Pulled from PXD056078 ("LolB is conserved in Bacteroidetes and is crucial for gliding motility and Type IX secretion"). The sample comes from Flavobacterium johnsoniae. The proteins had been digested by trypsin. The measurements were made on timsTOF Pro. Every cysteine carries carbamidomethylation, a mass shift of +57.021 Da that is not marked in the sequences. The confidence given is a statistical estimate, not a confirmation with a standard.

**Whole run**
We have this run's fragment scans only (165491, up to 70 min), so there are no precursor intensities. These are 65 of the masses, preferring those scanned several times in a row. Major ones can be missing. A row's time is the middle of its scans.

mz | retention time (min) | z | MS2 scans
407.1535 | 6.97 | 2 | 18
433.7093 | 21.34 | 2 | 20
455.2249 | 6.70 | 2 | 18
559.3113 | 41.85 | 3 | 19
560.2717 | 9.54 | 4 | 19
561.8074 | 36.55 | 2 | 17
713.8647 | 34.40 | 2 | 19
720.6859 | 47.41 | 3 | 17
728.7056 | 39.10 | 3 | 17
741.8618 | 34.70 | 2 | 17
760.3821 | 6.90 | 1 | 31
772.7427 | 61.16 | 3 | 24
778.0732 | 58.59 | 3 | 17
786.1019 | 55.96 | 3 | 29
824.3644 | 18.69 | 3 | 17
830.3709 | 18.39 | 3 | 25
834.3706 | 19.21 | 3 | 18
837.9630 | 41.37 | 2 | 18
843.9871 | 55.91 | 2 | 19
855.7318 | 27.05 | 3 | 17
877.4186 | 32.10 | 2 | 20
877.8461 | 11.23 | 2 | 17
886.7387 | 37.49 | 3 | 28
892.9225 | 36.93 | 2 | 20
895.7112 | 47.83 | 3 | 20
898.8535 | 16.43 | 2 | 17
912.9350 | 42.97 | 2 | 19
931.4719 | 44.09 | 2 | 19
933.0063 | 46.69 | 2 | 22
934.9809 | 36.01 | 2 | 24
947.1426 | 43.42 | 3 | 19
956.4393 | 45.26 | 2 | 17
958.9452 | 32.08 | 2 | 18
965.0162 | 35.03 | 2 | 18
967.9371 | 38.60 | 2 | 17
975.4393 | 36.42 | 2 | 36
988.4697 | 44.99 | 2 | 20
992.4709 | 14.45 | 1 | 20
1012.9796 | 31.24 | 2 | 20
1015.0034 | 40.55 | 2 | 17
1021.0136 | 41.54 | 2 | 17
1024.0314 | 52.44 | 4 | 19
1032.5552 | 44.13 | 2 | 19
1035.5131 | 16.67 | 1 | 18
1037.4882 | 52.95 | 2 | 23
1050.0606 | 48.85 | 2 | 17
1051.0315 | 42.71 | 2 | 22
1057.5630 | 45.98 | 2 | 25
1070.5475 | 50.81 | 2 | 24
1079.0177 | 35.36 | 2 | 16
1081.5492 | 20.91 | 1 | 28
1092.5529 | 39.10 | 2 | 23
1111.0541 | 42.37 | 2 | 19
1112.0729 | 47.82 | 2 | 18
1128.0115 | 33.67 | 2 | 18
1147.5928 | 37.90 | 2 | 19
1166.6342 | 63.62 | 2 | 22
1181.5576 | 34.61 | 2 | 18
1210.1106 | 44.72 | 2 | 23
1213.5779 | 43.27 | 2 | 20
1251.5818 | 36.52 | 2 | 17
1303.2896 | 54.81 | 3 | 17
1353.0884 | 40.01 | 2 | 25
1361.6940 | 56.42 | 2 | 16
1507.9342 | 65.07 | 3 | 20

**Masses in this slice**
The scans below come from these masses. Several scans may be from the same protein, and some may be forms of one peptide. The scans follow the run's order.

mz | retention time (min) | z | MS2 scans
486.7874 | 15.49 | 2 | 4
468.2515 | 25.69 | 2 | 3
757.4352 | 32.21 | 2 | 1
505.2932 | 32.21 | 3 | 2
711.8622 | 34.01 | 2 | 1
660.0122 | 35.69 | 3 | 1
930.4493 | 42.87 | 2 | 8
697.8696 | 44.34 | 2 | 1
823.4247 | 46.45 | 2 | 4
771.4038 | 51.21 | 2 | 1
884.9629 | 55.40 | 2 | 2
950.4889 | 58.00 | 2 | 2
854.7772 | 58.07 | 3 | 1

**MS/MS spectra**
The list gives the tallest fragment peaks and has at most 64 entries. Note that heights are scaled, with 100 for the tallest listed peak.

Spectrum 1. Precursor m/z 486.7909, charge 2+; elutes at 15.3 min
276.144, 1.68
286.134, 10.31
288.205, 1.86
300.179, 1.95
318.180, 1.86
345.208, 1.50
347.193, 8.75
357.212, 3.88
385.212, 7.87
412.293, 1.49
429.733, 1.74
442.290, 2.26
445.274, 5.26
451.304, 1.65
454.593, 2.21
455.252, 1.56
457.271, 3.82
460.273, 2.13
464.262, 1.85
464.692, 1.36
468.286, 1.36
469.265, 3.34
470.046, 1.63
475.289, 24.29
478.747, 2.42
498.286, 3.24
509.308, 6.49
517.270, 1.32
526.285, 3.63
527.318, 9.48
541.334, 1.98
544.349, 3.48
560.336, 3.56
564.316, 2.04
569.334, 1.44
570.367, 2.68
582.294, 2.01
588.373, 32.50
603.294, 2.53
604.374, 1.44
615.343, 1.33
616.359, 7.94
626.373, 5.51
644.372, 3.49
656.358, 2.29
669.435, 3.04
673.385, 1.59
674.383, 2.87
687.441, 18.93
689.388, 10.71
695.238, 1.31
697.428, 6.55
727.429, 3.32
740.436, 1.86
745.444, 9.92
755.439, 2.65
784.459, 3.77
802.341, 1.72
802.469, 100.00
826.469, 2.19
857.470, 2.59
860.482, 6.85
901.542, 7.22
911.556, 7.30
Possible identities:
1) AVDVIKAEK (confident)
Protein: NADP-dependent alcohol dehydrogenase (SAMN05444388_10952, A0A1M5RZC6)
Fragment annotation:
- 347.193: y3
- 357.212: a4
- 385.212: b4
- 412.293: int. VIKA
- 475.289: y4
- 570.367: y5-H2O
- 588.373: y5
- 669.435: y6-H2O
- 687.441: y6
- 697.428: b7
- 784.459: y7-H2O
- 802.469: y7
- 826.469: b8
- 901.542: y8

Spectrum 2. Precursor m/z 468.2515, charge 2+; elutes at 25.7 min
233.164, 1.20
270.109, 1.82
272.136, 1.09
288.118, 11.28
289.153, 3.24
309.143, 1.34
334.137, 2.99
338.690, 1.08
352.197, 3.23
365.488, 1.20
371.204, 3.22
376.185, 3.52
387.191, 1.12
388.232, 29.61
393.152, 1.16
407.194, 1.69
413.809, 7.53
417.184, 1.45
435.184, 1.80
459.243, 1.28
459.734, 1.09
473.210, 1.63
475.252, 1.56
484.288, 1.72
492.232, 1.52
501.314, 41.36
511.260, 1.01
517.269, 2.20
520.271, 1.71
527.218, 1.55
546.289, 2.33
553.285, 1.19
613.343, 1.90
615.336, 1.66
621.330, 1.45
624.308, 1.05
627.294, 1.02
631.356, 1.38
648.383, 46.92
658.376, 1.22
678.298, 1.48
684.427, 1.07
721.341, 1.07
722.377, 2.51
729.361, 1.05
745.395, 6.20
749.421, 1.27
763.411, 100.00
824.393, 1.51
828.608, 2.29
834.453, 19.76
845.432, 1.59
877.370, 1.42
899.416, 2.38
Possible identities:
1) TADFIVNR (confident)
Protein: NADP-dependent alcohol dehydrogenase (SAMN05444388_10952, A0A1M5RZC6)
Fragment annotation:
- 270.109: b3-H2O
- 272.136: y2-NH3
- 288.118: b3
- 334.137: int. ADF
- 371.204: y3-NH3
- 376.185: int. DFI
- 388.232: y3
- 407.194: a4
- 417.184: b4-H2O
- 435.184: b4
- 459.243: p-H2O++
- 459.734: p-NH3++
- 475.252: int. DFIV
- 484.288: y4-NH3
- 501.314: y4
- 631.356: y5-NH3
- 648.383: y5
- 745.395: y6-H2O
- 763.411: y6
- 834.453: y7

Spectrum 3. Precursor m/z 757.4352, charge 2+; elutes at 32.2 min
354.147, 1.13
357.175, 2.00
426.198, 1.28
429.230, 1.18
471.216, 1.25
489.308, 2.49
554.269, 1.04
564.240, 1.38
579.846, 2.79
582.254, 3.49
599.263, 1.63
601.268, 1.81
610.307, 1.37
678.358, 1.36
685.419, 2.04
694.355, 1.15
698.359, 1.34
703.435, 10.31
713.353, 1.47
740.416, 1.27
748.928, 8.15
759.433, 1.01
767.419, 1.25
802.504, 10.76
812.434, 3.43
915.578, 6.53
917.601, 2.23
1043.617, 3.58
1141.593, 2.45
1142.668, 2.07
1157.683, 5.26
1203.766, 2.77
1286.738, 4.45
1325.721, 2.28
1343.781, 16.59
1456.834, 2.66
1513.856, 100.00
Possible identities:
1) GLGENQLVTLDKVK (confident)
Protein: NADP-dependent alcohol dehydrogenase (SAMN05444388_10952, A0A1M5RZC6)
Fragment annotation:
- 357.175: b4
- 429.230: int. VTLD
- 471.216: b5
- 489.308: y4
- 582.254: b6-NH3
- 685.419: y6-H2O
- 694.355: b7-H2O
- 703.435: y6
- 748.928: p-NH3++
- 802.504: y7
- 915.578: y8
- 1157.683: y10
- 1286.738: y11
- 1325.721: y12-H2O
- 1456.834: y13
- 1513.856: p

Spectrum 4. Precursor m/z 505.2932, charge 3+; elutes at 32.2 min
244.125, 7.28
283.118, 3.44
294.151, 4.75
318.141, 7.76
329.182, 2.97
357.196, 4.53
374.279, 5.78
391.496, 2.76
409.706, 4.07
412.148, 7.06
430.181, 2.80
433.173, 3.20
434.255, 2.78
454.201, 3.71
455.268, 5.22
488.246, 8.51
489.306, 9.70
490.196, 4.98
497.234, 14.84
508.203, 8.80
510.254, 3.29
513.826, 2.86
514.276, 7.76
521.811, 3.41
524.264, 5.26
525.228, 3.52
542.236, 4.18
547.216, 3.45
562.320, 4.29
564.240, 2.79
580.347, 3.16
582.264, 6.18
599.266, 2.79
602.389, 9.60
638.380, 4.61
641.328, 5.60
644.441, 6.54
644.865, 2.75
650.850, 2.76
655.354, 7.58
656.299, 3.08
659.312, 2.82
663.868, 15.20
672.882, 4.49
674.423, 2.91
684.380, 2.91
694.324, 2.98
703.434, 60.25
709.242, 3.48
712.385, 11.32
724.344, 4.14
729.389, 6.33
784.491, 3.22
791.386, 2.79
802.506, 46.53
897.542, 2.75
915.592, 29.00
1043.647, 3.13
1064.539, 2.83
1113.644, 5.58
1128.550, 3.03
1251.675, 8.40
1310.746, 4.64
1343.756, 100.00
Same neutral mass as scan 3, in a different charge state and at about the same time. The peaks in common include scan 3's y4, y6, y7 and y8.
Possible identities:
1) GLGENQLVTLDKVK (confident)
Protein: NADP-dependent alcohol dehydrogenase (SAMN05444388_10952, A0A1M5RZC6)
Fragment annotation:
- 374.279: y3
- 454.201: b5-NH3
- 489.306: y4
- 602.389: y5
- 663.868: y12-NH3++
- 684.380: b13++
- 703.434: y6
- 784.491: y7-H2O
- 802.506: y7
- 915.592: y8
- 1043.647: y9
- 1251.675: b12-NH3
- 1343.756: y12

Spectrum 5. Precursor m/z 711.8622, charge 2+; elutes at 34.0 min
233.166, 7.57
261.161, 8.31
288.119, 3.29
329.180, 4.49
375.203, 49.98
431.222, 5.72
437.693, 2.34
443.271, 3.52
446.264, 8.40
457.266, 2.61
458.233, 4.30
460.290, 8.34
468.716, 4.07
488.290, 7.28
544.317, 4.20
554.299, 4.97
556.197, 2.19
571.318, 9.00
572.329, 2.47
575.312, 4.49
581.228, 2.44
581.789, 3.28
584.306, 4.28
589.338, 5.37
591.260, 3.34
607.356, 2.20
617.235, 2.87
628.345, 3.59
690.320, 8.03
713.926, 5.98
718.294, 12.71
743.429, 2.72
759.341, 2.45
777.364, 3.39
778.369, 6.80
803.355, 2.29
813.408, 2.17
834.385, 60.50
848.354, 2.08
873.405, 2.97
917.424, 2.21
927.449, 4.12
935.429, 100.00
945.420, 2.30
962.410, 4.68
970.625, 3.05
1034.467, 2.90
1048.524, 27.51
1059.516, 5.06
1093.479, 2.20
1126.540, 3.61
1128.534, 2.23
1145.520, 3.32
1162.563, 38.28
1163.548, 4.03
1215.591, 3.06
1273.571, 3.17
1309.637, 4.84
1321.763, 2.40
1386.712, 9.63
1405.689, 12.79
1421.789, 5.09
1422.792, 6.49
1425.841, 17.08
Possible identities:
1) IFNLTGSDEEVAK (confident)
Protein: NADP-dependent alcohol dehydrogenase (SAMN05444388_10952, A0A1M5RZC6)
Fragment annotation:
- 233.166: a2
- 261.161: b2
- 375.203: b3
- 446.264: y4
- 488.290: b4
- 571.318: b5-H2O
- 575.312: y5
- 581.789: y11++
- 589.338: b5
- 628.345: b6-H2O
- 759.341: y7-H2O
- 777.364: y7
- 834.385: y8
- 917.424: y9-H2O
- 935.429: y9
- 1048.524: y10
- 1145.520: y11-NH3
- 1162.563: y11
- 1309.637: y12

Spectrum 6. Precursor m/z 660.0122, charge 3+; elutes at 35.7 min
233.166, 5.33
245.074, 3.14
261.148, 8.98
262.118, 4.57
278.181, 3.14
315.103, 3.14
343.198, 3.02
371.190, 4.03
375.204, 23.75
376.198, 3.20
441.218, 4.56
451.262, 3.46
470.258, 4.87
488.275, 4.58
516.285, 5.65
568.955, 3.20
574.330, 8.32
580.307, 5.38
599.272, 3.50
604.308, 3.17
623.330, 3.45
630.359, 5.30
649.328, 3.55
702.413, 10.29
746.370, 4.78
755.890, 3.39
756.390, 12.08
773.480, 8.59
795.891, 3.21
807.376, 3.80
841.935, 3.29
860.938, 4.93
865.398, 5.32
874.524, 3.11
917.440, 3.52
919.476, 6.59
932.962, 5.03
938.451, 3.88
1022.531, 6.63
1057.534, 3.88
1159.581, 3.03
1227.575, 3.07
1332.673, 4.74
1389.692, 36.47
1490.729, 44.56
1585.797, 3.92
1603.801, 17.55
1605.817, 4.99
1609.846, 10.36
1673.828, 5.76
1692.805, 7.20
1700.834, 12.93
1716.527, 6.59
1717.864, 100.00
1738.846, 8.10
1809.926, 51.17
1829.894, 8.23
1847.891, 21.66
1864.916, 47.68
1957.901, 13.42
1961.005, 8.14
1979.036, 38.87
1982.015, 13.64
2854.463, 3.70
Compared with scan 5, the neutral mass is about 555.30 Da heavier. Shared peaks include scan 5's b3. Moved by the same mass: that scan's y7 to 1332.673 (y12 here), y8 to 1389.692 (y13 here), y9 to 1490.729 (y14 here), y10 to 1603.801 (y15 here), y12 to 1864.916 (y17 here).
Possible identities:
1) IFNLTGSDEEVAKEAINK (confident)
Protein: NADP-dependent alcohol dehydrogenase (SAMN05444388_10952, A0A1M5RZC6)
Fragment annotation:
- 233.166: a2
- 262.118: int. FN
- 343.198: y6-NH3++
- 375.204: b3
- 574.330: y5
- 623.330: y11++
- 702.413: y6
- 932.962: y17++
- 1332.673: y12
- 1389.692: y13
- 1490.729: y14
- 1585.797: y15-H2O
- 1603.801: y15
- 1700.834: b16-NH3
- 1717.864: b16
- 1847.891: y17-NH3
- 1864.916: y17
Likely co-fragmented peptide: GIAEVITHHYTQNIDLR/3 at m/z 660.68, with b4 371.190, b5 470.258, y5 630.359, y8 1022.531, y9 1159.581, y13 1609.846, y15 1809.926

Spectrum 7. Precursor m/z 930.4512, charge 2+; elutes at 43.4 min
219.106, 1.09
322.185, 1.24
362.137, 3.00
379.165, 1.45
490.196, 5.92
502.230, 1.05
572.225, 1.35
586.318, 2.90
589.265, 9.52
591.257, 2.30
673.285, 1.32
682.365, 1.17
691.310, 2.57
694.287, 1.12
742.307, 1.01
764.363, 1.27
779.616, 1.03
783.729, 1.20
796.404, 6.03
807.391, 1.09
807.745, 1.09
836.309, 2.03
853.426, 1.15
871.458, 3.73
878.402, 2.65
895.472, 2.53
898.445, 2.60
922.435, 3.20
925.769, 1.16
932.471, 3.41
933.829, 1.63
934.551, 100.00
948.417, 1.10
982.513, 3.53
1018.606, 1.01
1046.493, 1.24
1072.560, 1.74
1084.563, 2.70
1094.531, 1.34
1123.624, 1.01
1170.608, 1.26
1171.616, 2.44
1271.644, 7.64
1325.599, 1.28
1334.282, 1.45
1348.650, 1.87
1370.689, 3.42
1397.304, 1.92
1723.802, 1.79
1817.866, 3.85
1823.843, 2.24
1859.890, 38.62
Possible identities: not identified

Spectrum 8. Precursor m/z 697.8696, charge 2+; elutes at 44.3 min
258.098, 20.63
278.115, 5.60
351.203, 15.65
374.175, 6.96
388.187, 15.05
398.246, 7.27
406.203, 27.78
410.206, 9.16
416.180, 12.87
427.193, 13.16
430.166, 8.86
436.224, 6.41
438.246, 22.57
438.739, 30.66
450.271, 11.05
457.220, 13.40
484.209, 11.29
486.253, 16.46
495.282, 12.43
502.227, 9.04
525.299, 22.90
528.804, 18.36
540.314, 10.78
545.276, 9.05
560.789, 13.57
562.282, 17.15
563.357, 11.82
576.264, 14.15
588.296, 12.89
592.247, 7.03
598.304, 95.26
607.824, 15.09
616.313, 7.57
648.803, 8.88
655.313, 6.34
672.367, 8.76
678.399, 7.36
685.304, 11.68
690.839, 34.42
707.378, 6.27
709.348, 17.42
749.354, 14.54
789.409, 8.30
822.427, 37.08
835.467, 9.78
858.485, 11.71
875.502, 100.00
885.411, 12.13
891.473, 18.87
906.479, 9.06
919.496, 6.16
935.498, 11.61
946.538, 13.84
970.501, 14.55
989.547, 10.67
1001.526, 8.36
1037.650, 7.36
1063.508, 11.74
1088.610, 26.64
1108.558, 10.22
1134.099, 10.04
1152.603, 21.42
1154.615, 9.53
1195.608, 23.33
Possible identities:
1) ELYNPTNLVFGK (confident)
Protein: NADP-dependent alcohol dehydrogenase (SAMN05444388_10952, A0A1M5RZC6)
Fragment annotation:
- 351.203: y3
- 388.187: b3-H2O
- 406.203: b3
- 427.193: int. NPTN
- 438.246: y8++
- 450.271: y4
- 495.282: y9++
- 502.227: b4-H2O
- 563.357: y5
- 858.485: y8-NH3
- 875.502: y8
- 989.547: y9
- 1152.603: y10

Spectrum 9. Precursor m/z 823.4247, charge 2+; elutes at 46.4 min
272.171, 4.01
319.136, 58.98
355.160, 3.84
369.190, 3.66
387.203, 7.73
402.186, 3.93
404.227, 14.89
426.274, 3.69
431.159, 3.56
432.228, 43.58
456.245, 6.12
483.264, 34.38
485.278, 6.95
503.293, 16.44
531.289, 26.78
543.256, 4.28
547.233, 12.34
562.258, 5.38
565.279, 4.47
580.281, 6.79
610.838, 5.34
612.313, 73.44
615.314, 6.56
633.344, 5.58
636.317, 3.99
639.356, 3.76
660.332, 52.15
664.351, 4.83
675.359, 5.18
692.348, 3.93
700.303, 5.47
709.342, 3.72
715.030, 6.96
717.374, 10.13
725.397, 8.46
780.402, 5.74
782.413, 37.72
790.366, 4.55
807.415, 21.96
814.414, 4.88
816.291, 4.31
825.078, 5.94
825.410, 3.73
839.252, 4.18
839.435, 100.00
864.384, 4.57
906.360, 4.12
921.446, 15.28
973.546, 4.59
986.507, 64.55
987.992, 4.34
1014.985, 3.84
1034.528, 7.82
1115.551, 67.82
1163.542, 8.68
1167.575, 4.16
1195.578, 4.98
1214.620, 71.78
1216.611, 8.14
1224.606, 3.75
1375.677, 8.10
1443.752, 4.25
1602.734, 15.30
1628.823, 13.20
Possible identities:
1) GFNIVEFGGIEPNPR (confident)
Protein: NADP-dependent alcohol dehydrogenase (SAMN05444388_10952, A0A1M5RZC6)
Fragment annotation:
- 272.171: y2
- 319.136: b3
- 369.190: y3-NH3
- 404.227: a4
- 432.228: b4
- 456.245: int. NIVE
- 483.264: y4
- 503.293: a5
- 531.289: b5
- 612.313: y5
- 660.332: b6
- 664.351: y12++
- 725.397: y6
- 782.413: y7
- 790.366: b7-NH3
- 807.415: b7
- 814.414: p-H2O++
- 839.435: y8
- 921.446: b9
- 986.507: y9
- 1034.528: b10
- 1115.551: y10
- 1214.620: y11

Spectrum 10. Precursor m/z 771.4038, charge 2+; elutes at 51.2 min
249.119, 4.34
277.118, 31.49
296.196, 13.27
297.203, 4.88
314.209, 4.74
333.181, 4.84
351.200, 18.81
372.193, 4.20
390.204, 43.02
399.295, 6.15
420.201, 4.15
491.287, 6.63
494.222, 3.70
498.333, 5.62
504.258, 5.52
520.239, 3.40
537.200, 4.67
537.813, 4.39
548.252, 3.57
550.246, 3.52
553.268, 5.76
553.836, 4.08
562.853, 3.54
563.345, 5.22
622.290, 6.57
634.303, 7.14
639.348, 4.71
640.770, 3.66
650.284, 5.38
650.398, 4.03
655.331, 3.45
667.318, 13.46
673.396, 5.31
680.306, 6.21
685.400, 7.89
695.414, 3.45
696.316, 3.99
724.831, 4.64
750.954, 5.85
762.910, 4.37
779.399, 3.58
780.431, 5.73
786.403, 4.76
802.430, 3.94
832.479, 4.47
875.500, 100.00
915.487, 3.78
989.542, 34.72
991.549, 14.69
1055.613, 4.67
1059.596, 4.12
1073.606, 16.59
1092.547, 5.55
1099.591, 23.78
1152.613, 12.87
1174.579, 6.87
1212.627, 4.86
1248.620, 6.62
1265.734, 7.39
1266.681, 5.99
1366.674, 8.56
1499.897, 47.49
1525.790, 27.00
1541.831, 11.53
Relative to scan 8, this peptide measures about 147.07 Da heavier. The peaks in common include that scan's y3, y5, y8, y9 and y10. Moved by the same mass: that scan's b3 to 553.268 (b4 here).
Possible identities:
1) FELYNPTNLVFGK (confident)
Protein: NADP-dependent alcohol dehydrogenase (SAMN05444388_10952, A0A1M5RZC6)
Fragment annotation:
- 249.119: a2
- 277.118: b2
- 351.200: y3
- 372.193: b3-H2O
- 390.204: b3
- 520.239: int. ELYN
- 553.268: b4
- 563.345: y5
- 650.284: b5-NH3
- 667.318: b5
- 875.500: y8
- 989.542: y9
- 1092.547: b9
- 1152.613: y10
- 1174.579: b10-NH3

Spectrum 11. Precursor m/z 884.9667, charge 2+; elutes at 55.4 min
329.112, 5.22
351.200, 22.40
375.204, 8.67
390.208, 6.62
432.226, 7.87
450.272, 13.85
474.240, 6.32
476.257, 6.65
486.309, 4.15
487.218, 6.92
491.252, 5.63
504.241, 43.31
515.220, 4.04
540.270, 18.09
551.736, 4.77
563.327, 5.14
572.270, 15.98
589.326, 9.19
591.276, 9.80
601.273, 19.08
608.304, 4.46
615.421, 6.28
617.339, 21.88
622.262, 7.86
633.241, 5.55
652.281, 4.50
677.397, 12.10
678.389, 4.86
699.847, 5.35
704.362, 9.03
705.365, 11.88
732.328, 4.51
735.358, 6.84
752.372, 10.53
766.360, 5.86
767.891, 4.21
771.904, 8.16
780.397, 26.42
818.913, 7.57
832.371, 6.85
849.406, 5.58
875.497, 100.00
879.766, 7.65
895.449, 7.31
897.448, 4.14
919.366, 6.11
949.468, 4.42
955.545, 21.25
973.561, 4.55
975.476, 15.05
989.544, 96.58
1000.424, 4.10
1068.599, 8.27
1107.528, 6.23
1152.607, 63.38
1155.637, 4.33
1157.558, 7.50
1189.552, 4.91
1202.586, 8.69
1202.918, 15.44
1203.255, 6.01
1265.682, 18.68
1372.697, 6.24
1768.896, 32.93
Compared with scan 10, the neutral mass is about 227.13 Da heavier. Shared peaks include scan 10's y3, y8, y9 and y10. Shifted by that mass: that scan's b2 to 504.241 (b4 here), b3 to 617.339 (b5 here), b4 to 780.397 (b6 here).
Possible identities:
1) LNFELYNPTNLVFGK (confident)
Protein: NADP-dependent alcohol dehydrogenase (SAMN05444388_10952, A0A1M5RZC6)
Fragment annotation:
- 351.200: y3
- 375.204: b3
- 450.272: y4
- 487.218: b4-NH3
- 504.241: b4
- 617.339: b5
- 677.397: y6
- 780.397: b6
- 875.497: y8
- 989.544: y9
- 1152.607: y10
- 1189.552: b10-NH3
- 1265.682: y11

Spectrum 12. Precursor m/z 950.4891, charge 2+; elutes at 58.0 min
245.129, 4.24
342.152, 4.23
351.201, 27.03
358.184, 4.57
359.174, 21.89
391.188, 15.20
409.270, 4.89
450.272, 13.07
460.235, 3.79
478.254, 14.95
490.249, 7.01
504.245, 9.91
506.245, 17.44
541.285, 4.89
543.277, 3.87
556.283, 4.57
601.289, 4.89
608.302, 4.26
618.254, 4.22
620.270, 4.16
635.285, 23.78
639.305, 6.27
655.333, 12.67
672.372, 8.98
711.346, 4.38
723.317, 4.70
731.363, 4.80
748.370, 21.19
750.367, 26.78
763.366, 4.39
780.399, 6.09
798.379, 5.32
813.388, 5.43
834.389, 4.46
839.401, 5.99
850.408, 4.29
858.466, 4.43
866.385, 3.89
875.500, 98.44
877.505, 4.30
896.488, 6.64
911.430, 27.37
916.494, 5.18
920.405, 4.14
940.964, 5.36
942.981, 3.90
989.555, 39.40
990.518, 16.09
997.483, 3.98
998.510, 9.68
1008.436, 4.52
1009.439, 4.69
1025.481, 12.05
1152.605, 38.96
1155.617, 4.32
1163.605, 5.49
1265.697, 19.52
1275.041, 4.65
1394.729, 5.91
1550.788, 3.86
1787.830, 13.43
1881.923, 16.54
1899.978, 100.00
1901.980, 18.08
Against scan 11, the neutral mass is about 131.04 Da heavier. Recurring here: that scan's y3, y4, y8, y9, y10 and y11. Shifted by that mass: scan 11's b3 to 506.245 (b4 here), b4 to 635.285 (b5 here), b5 to 748.370 (b6 here), b6 to 911.430 (b7 here).
Possible identities:
1) MLNFELYNPTNLVFGK (confident)
Protein: NADP-dependent alcohol dehydrogenase (SAMN05444388_10952, A0A1M5RZC6)
Fragment annotation:
- 245.129: b2
- 342.152: b3-NH3
- 351.201: y3
- 359.174: b3
- 450.272: y4
- 504.245: int. LNFE
- 506.245: b4
- 618.254: b5-NH3
- 635.285: b5
- 672.372: int. PTNLVF
- 748.370: b6
- 858.466: y8-NH3
- 875.500: y8
- 911.430: b7
- 989.555: y9
- 997.483: a8
- 1008.436: b8-NH3
- 1009.439: b8-NH3 isotope
- 1025.481: b8
- 1152.605: y10
- 1265.697: y11
- 1394.729: y12
- 1899.978: p

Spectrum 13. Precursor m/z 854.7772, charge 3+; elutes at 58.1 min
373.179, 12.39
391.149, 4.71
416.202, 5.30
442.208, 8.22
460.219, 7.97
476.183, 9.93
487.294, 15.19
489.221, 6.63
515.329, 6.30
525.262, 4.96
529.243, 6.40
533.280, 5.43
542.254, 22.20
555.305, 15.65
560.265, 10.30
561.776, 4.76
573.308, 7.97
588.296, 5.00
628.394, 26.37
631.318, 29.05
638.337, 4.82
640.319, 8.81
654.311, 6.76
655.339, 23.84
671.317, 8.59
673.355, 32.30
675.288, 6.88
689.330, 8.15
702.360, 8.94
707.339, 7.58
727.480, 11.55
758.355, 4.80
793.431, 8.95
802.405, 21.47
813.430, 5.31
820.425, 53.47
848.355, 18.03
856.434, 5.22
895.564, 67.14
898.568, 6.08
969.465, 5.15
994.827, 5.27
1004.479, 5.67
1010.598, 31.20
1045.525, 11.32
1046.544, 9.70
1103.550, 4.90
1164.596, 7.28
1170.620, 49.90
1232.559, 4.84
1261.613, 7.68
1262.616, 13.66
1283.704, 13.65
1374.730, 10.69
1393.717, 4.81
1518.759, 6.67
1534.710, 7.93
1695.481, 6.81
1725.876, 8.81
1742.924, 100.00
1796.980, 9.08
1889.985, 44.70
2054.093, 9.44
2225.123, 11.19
Possible identities:
1) LSSGGSALFPQFSICDPAVIASLPK (confident)
Protein: NADP-dependent alcohol dehydrogenase (SAMN05444388_10952, A0A1M5RZC6)
Fragment annotation:
- 460.219: int. PQFS
- 476.183: int. SICD
- 489.221: b6
- 515.329: y5
- 542.254: b7-H2O
- 560.265: b7
- 573.308: int. PQFSI
- 628.394: y6
- 655.339: b8-H2O
- 673.355: b8
- 727.480: y7
- 802.405: b9-H2O
- 820.425: b9
- 895.564: y9
- 1010.598: y10
- 1045.525: b11
- 1170.620: y11
- 1261.613: b13-H2O
- 1262.616: b13-NH3
- 1283.704: y12
- 1374.730: b14-H2O
- 1534.710: b15-H2O
- 1725.876: y16-NH3
- 1742.924: y16
- 1889.985: y17

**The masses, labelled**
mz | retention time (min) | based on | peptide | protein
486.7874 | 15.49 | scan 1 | AVDVIKAEK | NADP-dependent alcohol dehydrogenase (A0A1M5RZC6)
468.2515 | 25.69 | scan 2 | TADFIVNR | NADP-dependent alcohol dehydrogenase (A0A1M5RZC6)
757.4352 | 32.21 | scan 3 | GLGENQLVTLDKVK | NADP-dependent alcohol dehydrogenase (A0A1M5RZC6)
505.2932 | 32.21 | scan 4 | GLGENQLVTLDKVK | NADP-dependent alcohol dehydrogenase (A0A1M5RZC6)
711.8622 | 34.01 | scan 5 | IFNLTGSDEEVAK | NADP-dependent alcohol dehydrogenase (A0A1M5RZC6)
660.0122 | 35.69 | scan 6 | IFNLTGSDEEVAKEAINK | NADP-dependent alcohol dehydrogenase (A0A1M5RZC6)
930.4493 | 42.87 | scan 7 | no label | -
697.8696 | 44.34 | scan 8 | ELYNPTNLVFGK | NADP-dependent alcohol dehydrogenase (A0A1M5RZC6)
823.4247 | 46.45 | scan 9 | GFNIVEFGGIEPNPR | NADP-dependent alcohol dehydrogenase (A0A1M5RZC6)
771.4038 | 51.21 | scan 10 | FELYNPTNLVFGK | NADP-dependent alcohol dehydrogenase (A0A1M5RZC6)
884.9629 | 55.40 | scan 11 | LNFELYNPTNLVFGK | NADP-dependent alcohol dehydrogenase (A0A1M5RZC6)
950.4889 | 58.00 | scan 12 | MLNFELYNPTNLVFGK | NADP-dependent alcohol dehydrogenase (A0A1M5RZC6)
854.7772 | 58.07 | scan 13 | LSSGGSALFPQFSICDPAVIASLPK | NADP-dependent alcohol dehydrogenase (A0A1M5RZC6)

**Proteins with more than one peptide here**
- Scans 1, 2, 3, 4, 5, 6, 8, 9, 10, 11, 12 and 13: 11 peptides of NADP-dependent alcohol dehydrogenase (SAMN05444388_10952, A0A1M5RZC6). These scans cover residues 1-16, 56-70, 77-85, 159-183, 309-326, 350-357 and 365-378 of its 385 residues.